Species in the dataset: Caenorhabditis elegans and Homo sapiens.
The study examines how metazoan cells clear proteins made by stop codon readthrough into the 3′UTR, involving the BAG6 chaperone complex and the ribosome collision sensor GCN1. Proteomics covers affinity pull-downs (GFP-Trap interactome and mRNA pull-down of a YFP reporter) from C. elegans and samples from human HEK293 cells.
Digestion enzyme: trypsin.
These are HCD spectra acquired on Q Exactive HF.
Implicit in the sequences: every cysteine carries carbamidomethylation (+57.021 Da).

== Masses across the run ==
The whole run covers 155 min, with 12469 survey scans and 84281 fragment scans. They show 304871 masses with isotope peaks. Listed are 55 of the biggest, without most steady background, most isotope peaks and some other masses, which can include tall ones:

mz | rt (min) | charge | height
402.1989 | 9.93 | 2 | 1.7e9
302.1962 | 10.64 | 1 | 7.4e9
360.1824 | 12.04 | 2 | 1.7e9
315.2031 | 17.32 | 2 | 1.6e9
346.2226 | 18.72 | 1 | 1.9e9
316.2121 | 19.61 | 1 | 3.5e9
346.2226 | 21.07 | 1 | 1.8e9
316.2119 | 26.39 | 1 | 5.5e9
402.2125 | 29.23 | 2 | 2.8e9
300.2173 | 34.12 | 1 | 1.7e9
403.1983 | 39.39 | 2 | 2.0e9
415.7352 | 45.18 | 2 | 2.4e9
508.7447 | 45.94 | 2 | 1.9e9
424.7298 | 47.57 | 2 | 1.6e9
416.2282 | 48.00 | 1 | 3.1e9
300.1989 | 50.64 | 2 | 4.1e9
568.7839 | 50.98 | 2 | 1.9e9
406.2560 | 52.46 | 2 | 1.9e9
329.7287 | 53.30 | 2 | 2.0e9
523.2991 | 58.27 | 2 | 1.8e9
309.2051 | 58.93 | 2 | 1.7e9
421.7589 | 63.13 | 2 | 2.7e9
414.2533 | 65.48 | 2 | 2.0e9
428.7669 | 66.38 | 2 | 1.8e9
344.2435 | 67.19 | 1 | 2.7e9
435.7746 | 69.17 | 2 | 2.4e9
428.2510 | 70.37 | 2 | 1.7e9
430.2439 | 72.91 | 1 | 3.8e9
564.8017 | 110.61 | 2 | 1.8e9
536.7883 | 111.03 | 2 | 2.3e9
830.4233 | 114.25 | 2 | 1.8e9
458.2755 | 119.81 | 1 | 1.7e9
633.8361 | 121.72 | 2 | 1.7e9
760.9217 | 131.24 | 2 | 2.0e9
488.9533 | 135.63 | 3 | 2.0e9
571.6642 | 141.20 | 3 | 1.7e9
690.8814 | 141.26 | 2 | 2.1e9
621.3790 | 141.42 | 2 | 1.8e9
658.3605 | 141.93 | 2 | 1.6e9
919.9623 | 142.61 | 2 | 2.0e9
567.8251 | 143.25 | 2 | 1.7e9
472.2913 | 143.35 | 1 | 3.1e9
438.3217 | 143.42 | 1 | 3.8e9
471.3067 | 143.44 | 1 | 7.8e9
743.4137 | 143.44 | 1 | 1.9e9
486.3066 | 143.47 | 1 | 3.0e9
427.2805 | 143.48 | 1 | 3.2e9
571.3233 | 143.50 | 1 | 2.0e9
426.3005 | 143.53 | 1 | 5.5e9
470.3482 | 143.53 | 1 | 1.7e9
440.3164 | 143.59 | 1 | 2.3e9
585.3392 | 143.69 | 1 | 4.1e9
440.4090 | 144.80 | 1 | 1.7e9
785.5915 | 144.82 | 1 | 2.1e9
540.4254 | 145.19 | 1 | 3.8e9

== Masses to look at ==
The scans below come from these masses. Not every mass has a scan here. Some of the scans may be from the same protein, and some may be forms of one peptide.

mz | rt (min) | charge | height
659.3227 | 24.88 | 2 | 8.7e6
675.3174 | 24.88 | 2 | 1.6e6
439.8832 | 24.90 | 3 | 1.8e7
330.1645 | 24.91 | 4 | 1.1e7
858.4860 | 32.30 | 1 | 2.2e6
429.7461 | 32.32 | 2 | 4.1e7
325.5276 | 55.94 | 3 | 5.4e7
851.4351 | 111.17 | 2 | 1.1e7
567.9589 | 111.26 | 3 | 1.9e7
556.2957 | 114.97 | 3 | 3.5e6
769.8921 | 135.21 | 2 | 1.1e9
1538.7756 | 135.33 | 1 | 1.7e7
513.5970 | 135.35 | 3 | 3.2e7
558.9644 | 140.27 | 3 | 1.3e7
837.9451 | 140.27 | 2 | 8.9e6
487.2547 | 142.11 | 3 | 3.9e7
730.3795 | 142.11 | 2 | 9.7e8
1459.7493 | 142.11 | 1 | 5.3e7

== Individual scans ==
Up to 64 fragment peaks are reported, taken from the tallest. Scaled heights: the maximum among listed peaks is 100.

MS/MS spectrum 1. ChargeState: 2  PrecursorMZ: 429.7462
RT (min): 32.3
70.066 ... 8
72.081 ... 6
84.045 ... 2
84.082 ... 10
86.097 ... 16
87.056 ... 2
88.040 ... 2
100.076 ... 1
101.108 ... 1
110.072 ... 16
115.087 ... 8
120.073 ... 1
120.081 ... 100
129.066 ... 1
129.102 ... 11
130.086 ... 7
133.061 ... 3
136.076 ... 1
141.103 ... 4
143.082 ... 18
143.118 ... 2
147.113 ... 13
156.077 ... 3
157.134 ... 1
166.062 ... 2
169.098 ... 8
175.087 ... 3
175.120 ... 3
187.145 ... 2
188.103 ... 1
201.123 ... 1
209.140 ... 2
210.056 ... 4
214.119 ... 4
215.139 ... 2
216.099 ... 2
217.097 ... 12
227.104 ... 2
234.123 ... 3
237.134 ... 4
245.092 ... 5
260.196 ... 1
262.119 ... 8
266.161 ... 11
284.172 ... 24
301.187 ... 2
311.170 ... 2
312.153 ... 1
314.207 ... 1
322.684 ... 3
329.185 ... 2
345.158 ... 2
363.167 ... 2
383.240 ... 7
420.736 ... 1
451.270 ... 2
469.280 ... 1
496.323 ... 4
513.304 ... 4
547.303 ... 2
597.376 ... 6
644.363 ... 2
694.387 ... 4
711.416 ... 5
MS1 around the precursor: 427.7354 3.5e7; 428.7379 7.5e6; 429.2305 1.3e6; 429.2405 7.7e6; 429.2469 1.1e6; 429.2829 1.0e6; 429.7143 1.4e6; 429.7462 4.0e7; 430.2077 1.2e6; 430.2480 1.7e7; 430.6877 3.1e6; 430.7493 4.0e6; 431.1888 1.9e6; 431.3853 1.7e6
Peptide call: FNTLVHK, probability 99%
From: Putative phospholipase B-like 2 (F09B12.3, O62146)
What each peak is:
  147.113 y1+
  284.172 y2+
  383.240 y3+
  496.323 y4+
  597.376 y5+
  711.416 y6+
  262.119 b2+
  363.167 b3+
  129.102 y1-H2O+
  130.086 y1-NH3+
  266.161 y2-H2O+
  694.387 y6-NH3+
  245.092 b2-NH3+
  345.158 b3-H2O+
  234.123 a2+
  420.736 precursor-H2O++
  187.145 internal-TL-CO
  188.103 internal-NT-CO
  209.140 internal-VH-CO
  215.139 internal-TL
  216.099 internal-NT
  237.134 internal-VH
  311.170 internal-NTL-H2O
  314.207 internal-TLV
  329.185 internal-NTL
  451.270 internal-TLVH
  72.081 immonium V
  84.082 immonium K-NH3
  86.097 immonium L/I
  87.056 immonium N
  101.108 immonium K
  110.072 immonium H
  120.081 immonium F

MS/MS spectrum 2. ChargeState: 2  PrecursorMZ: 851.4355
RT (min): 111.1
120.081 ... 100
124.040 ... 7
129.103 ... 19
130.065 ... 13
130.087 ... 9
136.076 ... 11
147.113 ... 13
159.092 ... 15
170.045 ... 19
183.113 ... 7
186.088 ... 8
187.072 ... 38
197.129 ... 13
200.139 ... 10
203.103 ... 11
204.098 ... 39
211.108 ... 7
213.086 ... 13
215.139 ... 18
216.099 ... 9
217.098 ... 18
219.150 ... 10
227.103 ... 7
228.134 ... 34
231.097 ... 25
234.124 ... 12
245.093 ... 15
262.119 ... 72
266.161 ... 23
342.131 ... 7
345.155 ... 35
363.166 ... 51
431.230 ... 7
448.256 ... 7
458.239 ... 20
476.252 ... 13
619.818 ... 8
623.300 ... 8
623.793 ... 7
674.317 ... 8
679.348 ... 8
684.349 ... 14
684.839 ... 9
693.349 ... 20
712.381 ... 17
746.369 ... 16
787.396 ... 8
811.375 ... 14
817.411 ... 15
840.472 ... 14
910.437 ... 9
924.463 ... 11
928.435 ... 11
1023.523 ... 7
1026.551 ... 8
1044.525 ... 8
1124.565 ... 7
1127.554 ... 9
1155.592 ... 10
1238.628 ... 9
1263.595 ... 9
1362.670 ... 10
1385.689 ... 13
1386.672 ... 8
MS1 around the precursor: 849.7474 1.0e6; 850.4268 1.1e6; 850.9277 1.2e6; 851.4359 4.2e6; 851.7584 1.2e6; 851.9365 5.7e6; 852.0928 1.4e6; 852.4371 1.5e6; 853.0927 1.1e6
Against scan 1, the neutral mass is about 843.38 Da heavier. The peaks in common include that scan's b2+ and b3+. Shifted by that mass: that scan's y2+ to 1127.554 (y9+ here).
Peptide call: FNTLVHKWETEINA, probability 99%
From: Putative phospholipase B-like 2 (F09B12.3, O62146)
What each peak is:
  204.098 y2+
  1127.554 y9+
  262.119 b2+
  363.166 b3+
  476.252 b4+
  712.381 b6+
  840.472 b7+
  1026.551 b8+
  1155.592 b9+
  1385.689 b11+
  693.349 b11++
  186.088 y2-H2O+
  187.072 y2-NH3+
  245.093 b2-NH3+
  345.155 b3-H2O+
  458.239 b4-H2O+
  1238.628 b10-H2O+
  619.818 b10-H2O++
  684.349 b11-H2O++
  684.839 b11-NH3++
  234.124 a2+
  448.256 a4+
  197.129 internal-TL-H2O
  203.103 internal-ET-CO
  213.086 internal-ET-H2O
  215.139 internal-TL
  216.099 internal-NT
  231.097 internal-ET
  266.161 internal-HK
  120.081 immonium F
  159.092 immonium W
Probably co-isolated: LNSFTERDQTAVFVQAGAQDVEK (3+, m/z 851.76): y1+ 147.113, b2+ 228.134, y7+ 746.369, y8+ 817.411, b11+ 1263.595, b12+ 1362.670

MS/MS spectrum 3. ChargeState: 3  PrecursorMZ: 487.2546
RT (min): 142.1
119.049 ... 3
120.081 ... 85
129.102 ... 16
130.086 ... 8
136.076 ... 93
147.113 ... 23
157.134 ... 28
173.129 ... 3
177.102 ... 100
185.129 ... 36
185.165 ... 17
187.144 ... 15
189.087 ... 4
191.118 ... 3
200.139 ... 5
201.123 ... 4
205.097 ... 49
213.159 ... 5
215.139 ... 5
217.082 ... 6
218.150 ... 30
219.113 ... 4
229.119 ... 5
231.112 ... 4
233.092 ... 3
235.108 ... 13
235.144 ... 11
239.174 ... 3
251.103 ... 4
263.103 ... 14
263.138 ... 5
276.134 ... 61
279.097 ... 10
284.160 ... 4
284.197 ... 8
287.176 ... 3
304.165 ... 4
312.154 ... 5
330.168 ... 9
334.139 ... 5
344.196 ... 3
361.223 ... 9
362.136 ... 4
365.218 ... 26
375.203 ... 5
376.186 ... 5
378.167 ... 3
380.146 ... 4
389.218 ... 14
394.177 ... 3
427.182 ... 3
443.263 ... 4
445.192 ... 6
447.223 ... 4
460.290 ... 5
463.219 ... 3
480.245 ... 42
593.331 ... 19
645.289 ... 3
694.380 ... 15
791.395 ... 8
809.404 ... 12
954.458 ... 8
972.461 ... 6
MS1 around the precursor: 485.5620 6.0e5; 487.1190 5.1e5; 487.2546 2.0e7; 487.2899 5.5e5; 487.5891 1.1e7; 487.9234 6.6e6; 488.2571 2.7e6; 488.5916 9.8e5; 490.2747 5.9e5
Peptide call: GFALVYDTIDFAK, probability 99%
From: Small ribosomal subunit protein eS24 (rps-24, Q1XFY9)
What each peak is:
  147.113 y1+
  218.150 y2+
  365.218 y3+
  480.245 y4+
  593.331 y5+
  694.380 y6+
  809.404 y7+
  972.461 y8+
  205.097 b2+
  276.134 b3+
  389.218 b4+
  129.102 y1-H2O+
  130.086 y1-NH3+
  200.139 y2-H2O+
  201.123 y2-NH3+
  463.219 y4-NH3+
  791.395 y7-H2O+
  954.458 y8-H2O+
  177.102 a2+
  361.223 a4+
  157.134 internal-AL-CO
  185.129 internal-AL
  185.165 internal-LV-CO
  187.144 internal-TI-CO
  189.087 internal-DT-CO
  191.118 internal-FA-CO
  213.159 internal-LV
  215.139 internal-TI
  217.082 internal-DT
  219.113 internal-FA
  229.119 internal-ID
  235.108 internal-DF-CO
  235.144 internal-VY-CO
  251.103 internal-YD-CO
  263.103 internal-DF
  263.138 internal-VY
  279.097 internal-YD
  284.197 internal-ALV
  312.154 internal-DTI-H2O
  330.168 internal-DTI
  334.139 internal-DFA
  362.136 internal-YDT-H2O
  376.186 internal-IDF
  378.167 internal-VYD
  380.146 internal-YDT
  445.192 internal-DTID
  447.223 internal-IDFA
  120.081 immonium F
  136.076 immonium Y

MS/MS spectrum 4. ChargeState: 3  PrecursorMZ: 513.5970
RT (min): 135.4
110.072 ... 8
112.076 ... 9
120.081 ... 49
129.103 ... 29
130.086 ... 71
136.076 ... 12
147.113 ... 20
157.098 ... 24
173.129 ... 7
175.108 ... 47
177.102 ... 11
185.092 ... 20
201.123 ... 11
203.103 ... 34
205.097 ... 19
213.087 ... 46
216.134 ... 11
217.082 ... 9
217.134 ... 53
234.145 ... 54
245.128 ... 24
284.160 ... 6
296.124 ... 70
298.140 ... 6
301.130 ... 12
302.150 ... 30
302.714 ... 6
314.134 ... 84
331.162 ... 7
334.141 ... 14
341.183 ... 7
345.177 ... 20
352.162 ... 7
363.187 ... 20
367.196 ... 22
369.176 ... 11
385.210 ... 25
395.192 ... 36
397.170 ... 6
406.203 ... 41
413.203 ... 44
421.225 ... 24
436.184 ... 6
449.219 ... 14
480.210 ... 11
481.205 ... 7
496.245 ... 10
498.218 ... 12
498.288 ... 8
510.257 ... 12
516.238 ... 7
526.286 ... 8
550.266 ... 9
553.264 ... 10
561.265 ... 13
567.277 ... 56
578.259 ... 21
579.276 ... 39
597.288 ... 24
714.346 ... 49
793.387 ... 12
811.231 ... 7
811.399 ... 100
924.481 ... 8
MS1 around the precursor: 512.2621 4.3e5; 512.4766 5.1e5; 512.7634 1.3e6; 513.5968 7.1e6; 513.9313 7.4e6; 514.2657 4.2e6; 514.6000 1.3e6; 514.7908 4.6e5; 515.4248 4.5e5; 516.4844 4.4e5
Peptide call: TTPDTVIPFGFESK, probability 99%
From: Small ribosomal subunit protein eS24 (rps-24, Q1XFY9)
What each peak is:
  147.113 y1+
  234.145 y2+
  363.187 y3+
  510.257 y4+
  567.277 y5+
  714.346 y6+
  811.399 y7+
  406.203 y7++
  924.481 y8+
  203.103 b2+
  129.103 y1-H2O+
  130.086 y1-NH3+
  216.134 y2-H2O+
  345.177 y3-H2O+
  793.387 y7-H2O+
  185.092 b2-H2O+
  397.170 b4-H2O+
  498.218 b5-H2O+
  597.288 b6-H2O+
  175.108 a2+
  173.129 internal-TV-CO
  177.102 internal-FG-CO
  201.123 internal-TV
  205.097 internal-FG
  213.087 internal-PD
  217.082 internal-DT
  217.134 internal-PF-CO
  245.128 internal-PF
  296.124 internal-TPD-H2O
  302.150 internal-PFG
  314.134 internal-TPD
  334.141 internal-GFE
  413.203 internal-PDTV
  449.219 internal-PFGF
  481.205 internal-FGFE
  526.286 internal-PDTVI
  578.259 internal-PFGFE
  120.081 immonium F

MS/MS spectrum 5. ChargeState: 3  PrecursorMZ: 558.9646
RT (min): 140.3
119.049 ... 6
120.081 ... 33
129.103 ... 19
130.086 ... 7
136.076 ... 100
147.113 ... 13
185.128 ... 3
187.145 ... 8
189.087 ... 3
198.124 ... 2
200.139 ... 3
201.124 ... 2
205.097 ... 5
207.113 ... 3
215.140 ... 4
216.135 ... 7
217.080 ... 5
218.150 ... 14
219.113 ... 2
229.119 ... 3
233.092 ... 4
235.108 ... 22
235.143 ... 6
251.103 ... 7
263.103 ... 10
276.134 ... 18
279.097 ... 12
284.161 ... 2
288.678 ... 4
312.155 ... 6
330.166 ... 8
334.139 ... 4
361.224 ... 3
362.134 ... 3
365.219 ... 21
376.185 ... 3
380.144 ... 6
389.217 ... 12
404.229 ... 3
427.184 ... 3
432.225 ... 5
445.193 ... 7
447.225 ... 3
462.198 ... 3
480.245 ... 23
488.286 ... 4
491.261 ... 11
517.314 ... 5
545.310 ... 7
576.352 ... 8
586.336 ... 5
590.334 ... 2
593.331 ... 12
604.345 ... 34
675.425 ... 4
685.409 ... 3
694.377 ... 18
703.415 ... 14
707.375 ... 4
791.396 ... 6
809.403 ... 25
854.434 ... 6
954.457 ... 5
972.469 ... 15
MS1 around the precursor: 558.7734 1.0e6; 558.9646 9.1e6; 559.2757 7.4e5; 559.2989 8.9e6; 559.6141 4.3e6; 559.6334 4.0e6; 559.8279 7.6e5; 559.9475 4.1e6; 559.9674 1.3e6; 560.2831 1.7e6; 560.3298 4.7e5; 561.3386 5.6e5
Relative to scan 3, this peptide measures about 215.13 Da heavier. Shared peaks include that scan's y1+, y2+, y3+, y4+, y5+, y6+, y7+ and y8+. Shifted by that mass: that scan's b3+ to 491.261 (b5+ here), b4+ to 604.345 (b6+ here).
Peptide call: SKGFALVYDTIDFAK, probability 99%
From: Small ribosomal subunit protein eS24 (rps-24, Q1XFY9)
What each peak is:
  147.113 y1+
  218.150 y2+
  365.219 y3+
  480.245 y4+
  593.331 y5+
  694.377 y6+
  809.403 y7+
  972.469 y8+
  216.135 b2+
  491.261 b5+
  604.345 b6+
  703.415 b7+
  129.103 y1-H2O+
  130.086 y1-NH3+
  200.139 y2-H2O+
  201.124 y2-NH3+
  791.396 y7-H2O+
  954.457 y8-H2O+
  198.124 b2-H2O+
  586.336 b6-H2O+
  685.409 b7-H2O+
  576.352 a6+
  185.128 internal-AL
  187.145 internal-TI-CO
  189.087 internal-DT-CO
  205.097 internal-GF
  215.140 internal-TI
  217.080 internal-DT
  219.113 internal-FA
  229.119 internal-ID
  235.108 internal-DF-CO
  251.103 internal-YD-CO
  263.103 internal-DF
  276.134 internal-GFA
  279.097 internal-YD
  312.155 internal-DTI-H2O
  330.166 internal-DTI
  334.139 internal-DFA
  362.134 internal-YDT-H2O
  376.185 internal-IDF
  380.144 internal-YDT
  389.217 internal-GFAL
  404.229 internal-KGFA
  445.193 internal-DTID
  447.225 internal-IDFA
  120.081 immonium F
  136.076 immonium Y

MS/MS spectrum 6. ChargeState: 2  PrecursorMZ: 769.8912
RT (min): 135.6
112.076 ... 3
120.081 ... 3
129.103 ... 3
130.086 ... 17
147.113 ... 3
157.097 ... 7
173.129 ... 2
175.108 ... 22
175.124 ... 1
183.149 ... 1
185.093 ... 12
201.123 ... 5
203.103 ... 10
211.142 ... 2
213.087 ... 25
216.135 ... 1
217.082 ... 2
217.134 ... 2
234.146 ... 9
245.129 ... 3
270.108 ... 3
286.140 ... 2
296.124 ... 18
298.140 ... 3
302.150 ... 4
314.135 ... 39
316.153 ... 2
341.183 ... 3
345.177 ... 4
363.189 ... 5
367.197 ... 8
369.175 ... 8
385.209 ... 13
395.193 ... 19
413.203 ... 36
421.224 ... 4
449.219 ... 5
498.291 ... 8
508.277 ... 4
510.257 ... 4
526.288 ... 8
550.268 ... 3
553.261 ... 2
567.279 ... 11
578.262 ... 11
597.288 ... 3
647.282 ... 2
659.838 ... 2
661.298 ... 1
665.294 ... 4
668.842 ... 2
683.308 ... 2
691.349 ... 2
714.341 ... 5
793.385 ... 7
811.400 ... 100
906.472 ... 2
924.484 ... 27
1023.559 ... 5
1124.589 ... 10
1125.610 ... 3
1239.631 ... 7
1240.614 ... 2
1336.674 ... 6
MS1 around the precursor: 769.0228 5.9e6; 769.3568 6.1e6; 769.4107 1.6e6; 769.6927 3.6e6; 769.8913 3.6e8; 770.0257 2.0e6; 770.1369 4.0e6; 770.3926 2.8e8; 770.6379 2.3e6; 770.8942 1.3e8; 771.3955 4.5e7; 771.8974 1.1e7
Same neutral mass as scan 4, in a different charge state and at about the same time. Shared peaks include scan 4's y1+, y2+, y3+, y4+, y5+, y6+, y7+ and y8+.
Peptide call: TTPDTVIPFGFESK, probability 99%
From: Small ribosomal subunit protein eS24 (rps-24, Q1XFY9)
What each peak is:
  147.113 y1+
  234.146 y2+
  363.189 y3+
  510.257 y4+
  567.279 y5+
  714.341 y6+
  811.400 y7+
  924.484 y8+
  1023.559 y9+
  1124.589 y10+
  1239.631 y11+
  1336.674 y12+
  668.842 y12++
  203.103 b2+
  129.103 y1-H2O+
  130.086 y1-NH3+
  216.135 y2-H2O+
  345.177 y3-H2O+
  793.385 y7-H2O+
  906.472 y8-H2O+
  659.838 y12-H2O++
  185.093 b2-H2O+
  597.288 b6-H2O+
  175.108 a2+
  173.129 internal-TV-CO
  183.149 internal-IP-CO
  201.123 internal-TV
  211.142 internal-IP
  213.087 internal-PD
  217.082 internal-DT
  217.134 internal-PF-CO
  245.129 internal-PF
  296.124 internal-TPD-H2O
  298.140 internal-DTV-H2O
  302.150 internal-PFG
  314.135 internal-TPD
  316.153 internal-DTV
  413.203 internal-PDTV
  449.219 internal-PFGF
  526.288 internal-PDTVI
  578.262 internal-PFGFE
  665.294 internal-PFGFES
  120.081 immonium F

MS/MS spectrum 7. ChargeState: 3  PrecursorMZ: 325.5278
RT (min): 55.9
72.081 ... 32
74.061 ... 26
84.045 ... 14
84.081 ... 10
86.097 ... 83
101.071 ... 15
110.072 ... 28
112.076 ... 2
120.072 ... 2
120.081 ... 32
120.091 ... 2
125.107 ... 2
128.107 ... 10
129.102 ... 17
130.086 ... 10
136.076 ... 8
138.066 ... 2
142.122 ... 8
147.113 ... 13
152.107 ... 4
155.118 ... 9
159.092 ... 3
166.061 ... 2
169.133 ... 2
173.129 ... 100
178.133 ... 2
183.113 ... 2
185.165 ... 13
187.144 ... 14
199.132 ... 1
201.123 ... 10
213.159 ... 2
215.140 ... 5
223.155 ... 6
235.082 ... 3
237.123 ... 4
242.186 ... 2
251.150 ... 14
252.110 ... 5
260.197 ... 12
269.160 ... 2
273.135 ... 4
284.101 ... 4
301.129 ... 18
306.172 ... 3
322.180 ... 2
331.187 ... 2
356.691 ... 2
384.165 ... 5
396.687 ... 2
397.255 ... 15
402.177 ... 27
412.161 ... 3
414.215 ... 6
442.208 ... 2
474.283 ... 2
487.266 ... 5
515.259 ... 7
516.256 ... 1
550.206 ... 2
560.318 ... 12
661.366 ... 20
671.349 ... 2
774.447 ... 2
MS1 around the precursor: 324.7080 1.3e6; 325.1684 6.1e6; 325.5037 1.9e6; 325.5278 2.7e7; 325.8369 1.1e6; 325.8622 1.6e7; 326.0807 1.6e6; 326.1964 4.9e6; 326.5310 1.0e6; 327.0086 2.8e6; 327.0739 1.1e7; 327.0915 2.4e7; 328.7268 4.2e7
Peptide call: TVLTYHLK, probability 99%
From: Putative phospholipase B-like 2 (F09B12.3, O62146)
What each peak is:
  147.113 y1+
  74.061 y1++
  260.197 y2+
  397.255 y3+
  199.132 y3++
  560.318 y4+
  661.366 y5+
  331.187 y5++
  774.447 y6+
  201.123 b2+
  129.102 y1-H2O+
  130.086 y1-NH3+
  242.186 y2-H2O+
  322.180 y5-H2O++
  183.113 b2-H2O+
  173.129 a2+
  185.165 internal-VL-CO
  187.144 internal-LT-CO
  213.159 internal-VL
  215.140 internal-LT
  223.155 internal-HL-CO
  251.150 internal-HL
  273.135 internal-YH-CO
  301.129 internal-YH
  384.165 internal-TYH-H2O
  402.177 internal-TYH
  414.215 internal-YHL
  515.259 internal-LTYH
  72.081 immonium V
  84.081 immonium K-NH3
  86.097 immonium L/I
  110.072 immonium H
  136.076 immonium Y

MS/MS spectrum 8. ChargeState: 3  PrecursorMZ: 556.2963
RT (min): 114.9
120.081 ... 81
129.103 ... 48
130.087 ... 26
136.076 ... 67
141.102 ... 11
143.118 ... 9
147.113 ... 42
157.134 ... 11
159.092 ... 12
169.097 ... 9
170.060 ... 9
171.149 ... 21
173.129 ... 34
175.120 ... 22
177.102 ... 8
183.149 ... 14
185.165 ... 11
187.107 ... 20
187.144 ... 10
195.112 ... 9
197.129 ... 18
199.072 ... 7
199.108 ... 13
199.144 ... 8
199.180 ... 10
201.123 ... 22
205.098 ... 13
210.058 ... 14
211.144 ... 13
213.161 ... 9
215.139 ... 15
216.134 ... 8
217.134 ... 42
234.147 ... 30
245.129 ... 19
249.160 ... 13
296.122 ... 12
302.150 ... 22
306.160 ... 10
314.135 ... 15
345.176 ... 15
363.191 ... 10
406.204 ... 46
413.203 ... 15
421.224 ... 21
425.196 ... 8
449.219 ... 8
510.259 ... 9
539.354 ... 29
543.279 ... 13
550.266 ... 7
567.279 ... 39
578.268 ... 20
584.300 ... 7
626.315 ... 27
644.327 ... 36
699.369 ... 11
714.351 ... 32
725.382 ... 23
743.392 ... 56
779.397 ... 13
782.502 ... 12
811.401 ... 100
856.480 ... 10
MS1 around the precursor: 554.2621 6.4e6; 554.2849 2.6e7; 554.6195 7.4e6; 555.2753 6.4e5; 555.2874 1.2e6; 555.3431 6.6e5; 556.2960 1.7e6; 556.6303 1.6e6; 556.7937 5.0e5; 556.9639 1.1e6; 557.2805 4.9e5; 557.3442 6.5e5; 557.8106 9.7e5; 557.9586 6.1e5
Compared with scan 4, this peptide measures about 128.10 Da heavier. The peaks in common include scan 4's y1+, y2+, y3+, y4+, y5+, y6+, y7+ and y7++.
Peptide call: KTTPDTVIPFGFESK, probability 99%
From: Small ribosomal subunit protein eS24 (rps-24, Q1XFY9)
What each peak is:
  147.113 y1+
  234.147 y2+
  363.191 y3+
  510.259 y4+
  567.279 y5+
  714.351 y6+
  811.401 y7+
  406.204 y7++
  543.279 b5+
  644.327 b6+
  743.392 b7+
  856.480 b8+
  129.103 y1-H2O+
  130.087 y1-NH3+
  216.134 y2-H2O+
  345.176 y3-H2O+
  626.315 b6-H2O+
  725.382 b7-H2O+
  173.129 internal-TV-CO
  177.102 internal-FG-CO
  183.149 internal-IP-CO
  185.165 internal-VI-CO
  199.108 internal-TP
  201.123 internal-TV
  205.098 internal-FG
  211.144 internal-IP
  213.161 internal-VI
  217.134 internal-PF-CO
  245.129 internal-PF
  296.122 internal-TPD-H2O
  302.150 internal-PFG
  314.135 internal-TPD
  413.203 internal-PDTV
  449.219 internal-PFGF
  120.081 immonium F

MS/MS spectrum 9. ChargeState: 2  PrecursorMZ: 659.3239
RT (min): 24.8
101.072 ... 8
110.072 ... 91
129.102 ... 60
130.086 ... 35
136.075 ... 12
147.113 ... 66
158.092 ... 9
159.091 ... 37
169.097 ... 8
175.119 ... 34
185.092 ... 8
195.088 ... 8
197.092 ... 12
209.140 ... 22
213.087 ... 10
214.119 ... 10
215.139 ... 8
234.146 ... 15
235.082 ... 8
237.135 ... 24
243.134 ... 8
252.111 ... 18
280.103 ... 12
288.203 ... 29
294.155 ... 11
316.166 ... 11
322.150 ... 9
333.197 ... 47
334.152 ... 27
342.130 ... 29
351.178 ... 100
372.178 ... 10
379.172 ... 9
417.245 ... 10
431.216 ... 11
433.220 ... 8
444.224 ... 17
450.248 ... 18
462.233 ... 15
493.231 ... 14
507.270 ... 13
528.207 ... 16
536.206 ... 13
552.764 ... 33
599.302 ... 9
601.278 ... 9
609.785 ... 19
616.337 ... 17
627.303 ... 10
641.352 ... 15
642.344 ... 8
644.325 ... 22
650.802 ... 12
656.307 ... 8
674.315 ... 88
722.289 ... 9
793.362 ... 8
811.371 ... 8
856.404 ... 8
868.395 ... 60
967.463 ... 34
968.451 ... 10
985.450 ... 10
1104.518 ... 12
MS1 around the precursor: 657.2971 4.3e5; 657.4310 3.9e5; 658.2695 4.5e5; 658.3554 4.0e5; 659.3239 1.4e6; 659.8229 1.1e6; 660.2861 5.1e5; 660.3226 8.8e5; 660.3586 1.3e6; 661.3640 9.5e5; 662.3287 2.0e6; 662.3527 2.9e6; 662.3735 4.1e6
Peptide call: VNHVGHPDEWK, probability 99%
From: Putative phospholipase B-like 2 (F09B12.3, O62146)
What each peak is:
  147.113 y1+
  333.197 y2+
  462.233 y3+
  674.315 y5+
  811.371 y6+
  868.395 y7+
  967.463 y8+
  1104.518 y9+
  552.764 y9++
  609.785 y10++
  214.119 b2+
  351.178 b3+
  450.248 b4+
  507.270 b5+
  644.325 b6+
  856.404 b8+
  985.450 b9+
  493.231 b9++
  129.102 y1-H2O+
  130.086 y1-NH3+
  316.166 y2-NH3+
  444.224 y3-H2O+
  656.307 y5-H2O+
  793.362 y6-H2O+
  601.278 y10-NH3++
  197.092 b2-NH3+
  334.152 b3-NH3+
  433.220 b4-NH3+
  627.303 b6-NH3+
  650.802 precursor-NH3++
  185.092 internal-PD-CO
  195.088 internal-GH
  209.140 internal-HV-CO
  213.087 internal-PD
  237.135 internal-HV
  252.111 internal-NH
  294.155 internal-HVG
  342.130 internal-PDE
  431.216 internal-HVGH
  528.207 internal-PDEW
  110.072 immonium H
  159.091 immonium W

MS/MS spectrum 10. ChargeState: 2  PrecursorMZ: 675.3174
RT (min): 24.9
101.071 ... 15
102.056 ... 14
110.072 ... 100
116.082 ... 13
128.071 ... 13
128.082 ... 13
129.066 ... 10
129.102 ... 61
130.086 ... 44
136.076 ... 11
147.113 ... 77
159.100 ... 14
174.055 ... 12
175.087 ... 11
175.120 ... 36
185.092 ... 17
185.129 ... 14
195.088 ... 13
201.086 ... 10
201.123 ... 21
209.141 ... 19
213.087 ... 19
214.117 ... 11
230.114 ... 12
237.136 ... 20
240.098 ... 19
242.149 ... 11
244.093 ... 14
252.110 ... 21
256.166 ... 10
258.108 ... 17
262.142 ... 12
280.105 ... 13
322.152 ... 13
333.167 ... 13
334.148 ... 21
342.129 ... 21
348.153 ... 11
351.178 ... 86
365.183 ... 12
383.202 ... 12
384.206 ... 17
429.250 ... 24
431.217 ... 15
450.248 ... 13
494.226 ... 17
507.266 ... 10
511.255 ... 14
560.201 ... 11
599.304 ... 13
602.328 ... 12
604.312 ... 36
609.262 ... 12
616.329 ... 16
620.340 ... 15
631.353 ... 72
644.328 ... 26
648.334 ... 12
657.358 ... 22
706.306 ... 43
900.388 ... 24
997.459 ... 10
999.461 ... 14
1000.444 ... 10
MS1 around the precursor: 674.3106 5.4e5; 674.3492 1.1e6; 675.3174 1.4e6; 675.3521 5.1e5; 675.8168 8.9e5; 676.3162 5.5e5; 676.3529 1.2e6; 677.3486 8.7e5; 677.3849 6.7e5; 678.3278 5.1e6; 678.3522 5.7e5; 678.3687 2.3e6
Compared with scan 9, this peptide measures about 31.99 Da heavier. Recurring here: scan 9's b2+, b3+, b4+, b5+, b6+ and y1+. Shifted by that mass: scan 9's y2+ to 365.183, y3+ to 494.226, y5+ to 706.306, y7+ to 900.388, y8+ to 999.461.
Peptide call: VNHVGHPDEW(+31.99)K, probability 90%
From: Putative phospholipase B-like 2 (F09B12.3, O62146)
What each peak is:
  147.113 y1+
  365.183 y2+
  494.226 y3+
  706.306 y5+
  900.388 y7+
  999.461 y8+
  214.117 b2+
  351.178 b3+
  450.248 b4+
  507.266 b5+
  644.328 b6+
  129.102 y1-H2O+
  130.086 y1-NH3+
  348.153 y2-NH3+
  333.167 b3-H2O+
  334.148 b3-NH3+
  616.329 a6+
  342.129 internal-PDE
  431.217 internal-HVGH
  560.201 internal-PDEW(+31.99)
  102.056 immonium E
  110.072 immonium H

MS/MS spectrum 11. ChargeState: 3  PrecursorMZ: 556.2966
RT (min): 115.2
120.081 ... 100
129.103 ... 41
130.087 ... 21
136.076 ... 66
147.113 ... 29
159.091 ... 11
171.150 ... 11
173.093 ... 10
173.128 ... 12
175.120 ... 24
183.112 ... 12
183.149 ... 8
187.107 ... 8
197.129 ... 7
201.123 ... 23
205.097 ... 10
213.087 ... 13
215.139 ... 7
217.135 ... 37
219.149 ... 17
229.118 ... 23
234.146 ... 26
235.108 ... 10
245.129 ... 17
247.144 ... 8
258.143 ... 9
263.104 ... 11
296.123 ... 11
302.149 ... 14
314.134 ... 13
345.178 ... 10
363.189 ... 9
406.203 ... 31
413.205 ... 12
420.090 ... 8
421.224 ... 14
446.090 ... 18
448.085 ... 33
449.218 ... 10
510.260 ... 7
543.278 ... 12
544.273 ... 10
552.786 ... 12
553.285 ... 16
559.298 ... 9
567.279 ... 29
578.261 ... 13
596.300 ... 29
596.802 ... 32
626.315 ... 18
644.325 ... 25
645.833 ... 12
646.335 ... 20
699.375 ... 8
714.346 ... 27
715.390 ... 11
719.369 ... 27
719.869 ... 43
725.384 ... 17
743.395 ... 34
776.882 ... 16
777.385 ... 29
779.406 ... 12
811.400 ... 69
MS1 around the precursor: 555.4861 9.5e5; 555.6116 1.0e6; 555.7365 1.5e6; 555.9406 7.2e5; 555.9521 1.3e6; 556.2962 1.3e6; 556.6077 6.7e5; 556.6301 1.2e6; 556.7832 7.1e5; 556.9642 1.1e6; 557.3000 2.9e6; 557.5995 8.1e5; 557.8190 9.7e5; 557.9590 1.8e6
The same precursor as scan 8 and at about the same time. Shared peaks include scan 8's y1+, y2+, y3+, y4+, y5+, y6+, y7+ and y7++.
Peptide call: KTTPDTVIPFGFESK, probability 99%
From: Small ribosomal subunit protein eS24 (rps-24, Q1XFY9)
What each peak is:
  147.113 y1+
  234.146 y2+
  363.189 y3+
  510.260 y4+
  567.279 y5+
  714.346 y6+
  811.400 y7+
  406.203 y7++
  719.369 y13++
  543.278 b5+
  644.325 b6+
  743.395 b7+
  129.103 y1-H2O+
  130.087 y1-NH3+
  345.178 y3-H2O+
  173.093 y3-H2O++
  626.315 b6-H2O+
  725.384 b7-H2O+
  296.123 internal-TPD-H2O
  302.149 internal-PFG
  314.134 internal-TPD
  413.205 internal-PDTV
  449.218 internal-PFGF
  578.261 internal-PFGFE
  120.081 immonium F
  719.869 y13++ isotope

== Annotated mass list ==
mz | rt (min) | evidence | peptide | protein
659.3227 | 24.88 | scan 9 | VNHVGHPDEWK | F09B12.3
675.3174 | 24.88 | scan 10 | VNHVGHPDEW(+31.99)K | F09B12.3
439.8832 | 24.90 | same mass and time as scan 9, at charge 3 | VNHVGHPDEWK | F09B12.3
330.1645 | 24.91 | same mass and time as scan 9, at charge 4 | VNHVGHPDEWK | F09B12.3
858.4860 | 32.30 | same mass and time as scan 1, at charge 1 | FNTLVHK | F09B12.3
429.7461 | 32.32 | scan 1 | FNTLVHK | F09B12.3
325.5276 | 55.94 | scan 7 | TVLTYHLK | F09B12.3
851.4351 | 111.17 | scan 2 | FNTLVHKWETEINA | F09B12.3
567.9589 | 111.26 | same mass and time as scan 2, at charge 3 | FNTLVHKWETEINA | F09B12.3
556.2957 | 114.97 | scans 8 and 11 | KTTPDTVIPFGFESK | rps-24
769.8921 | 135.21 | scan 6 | TTPDTVIPFGFESK | rps-24
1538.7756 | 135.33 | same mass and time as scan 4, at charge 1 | TTPDTVIPFGFESK | rps-24
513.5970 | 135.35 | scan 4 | TTPDTVIPFGFESK | rps-24
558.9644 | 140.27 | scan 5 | SKGFALVYDTIDFAK | rps-24
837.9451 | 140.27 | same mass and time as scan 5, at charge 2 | SKGFALVYDTIDFAK | rps-24
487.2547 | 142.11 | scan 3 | GFALVYDTIDFAK | rps-24
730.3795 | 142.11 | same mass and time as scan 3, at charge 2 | GFALVYDTIDFAK | rps-24
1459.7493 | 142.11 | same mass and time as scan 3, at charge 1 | GFALVYDTIDFAK | rps-24

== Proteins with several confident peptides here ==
- Scans 1, 2, 7, 9 and 10: 4 peptides of Putative phospholipase B-like 2 (F09B12.3, O62146). These scans cover residues 125-132 and 558-582 of its 582 residues.
- Scans 3, 4, 5, 6, 8 and 11: 4 peptides of Small ribosomal subunit protein eS24 (rps-24, Q1XFY9). These scans cover residues 49-63 and 69-83 of its 131 residues.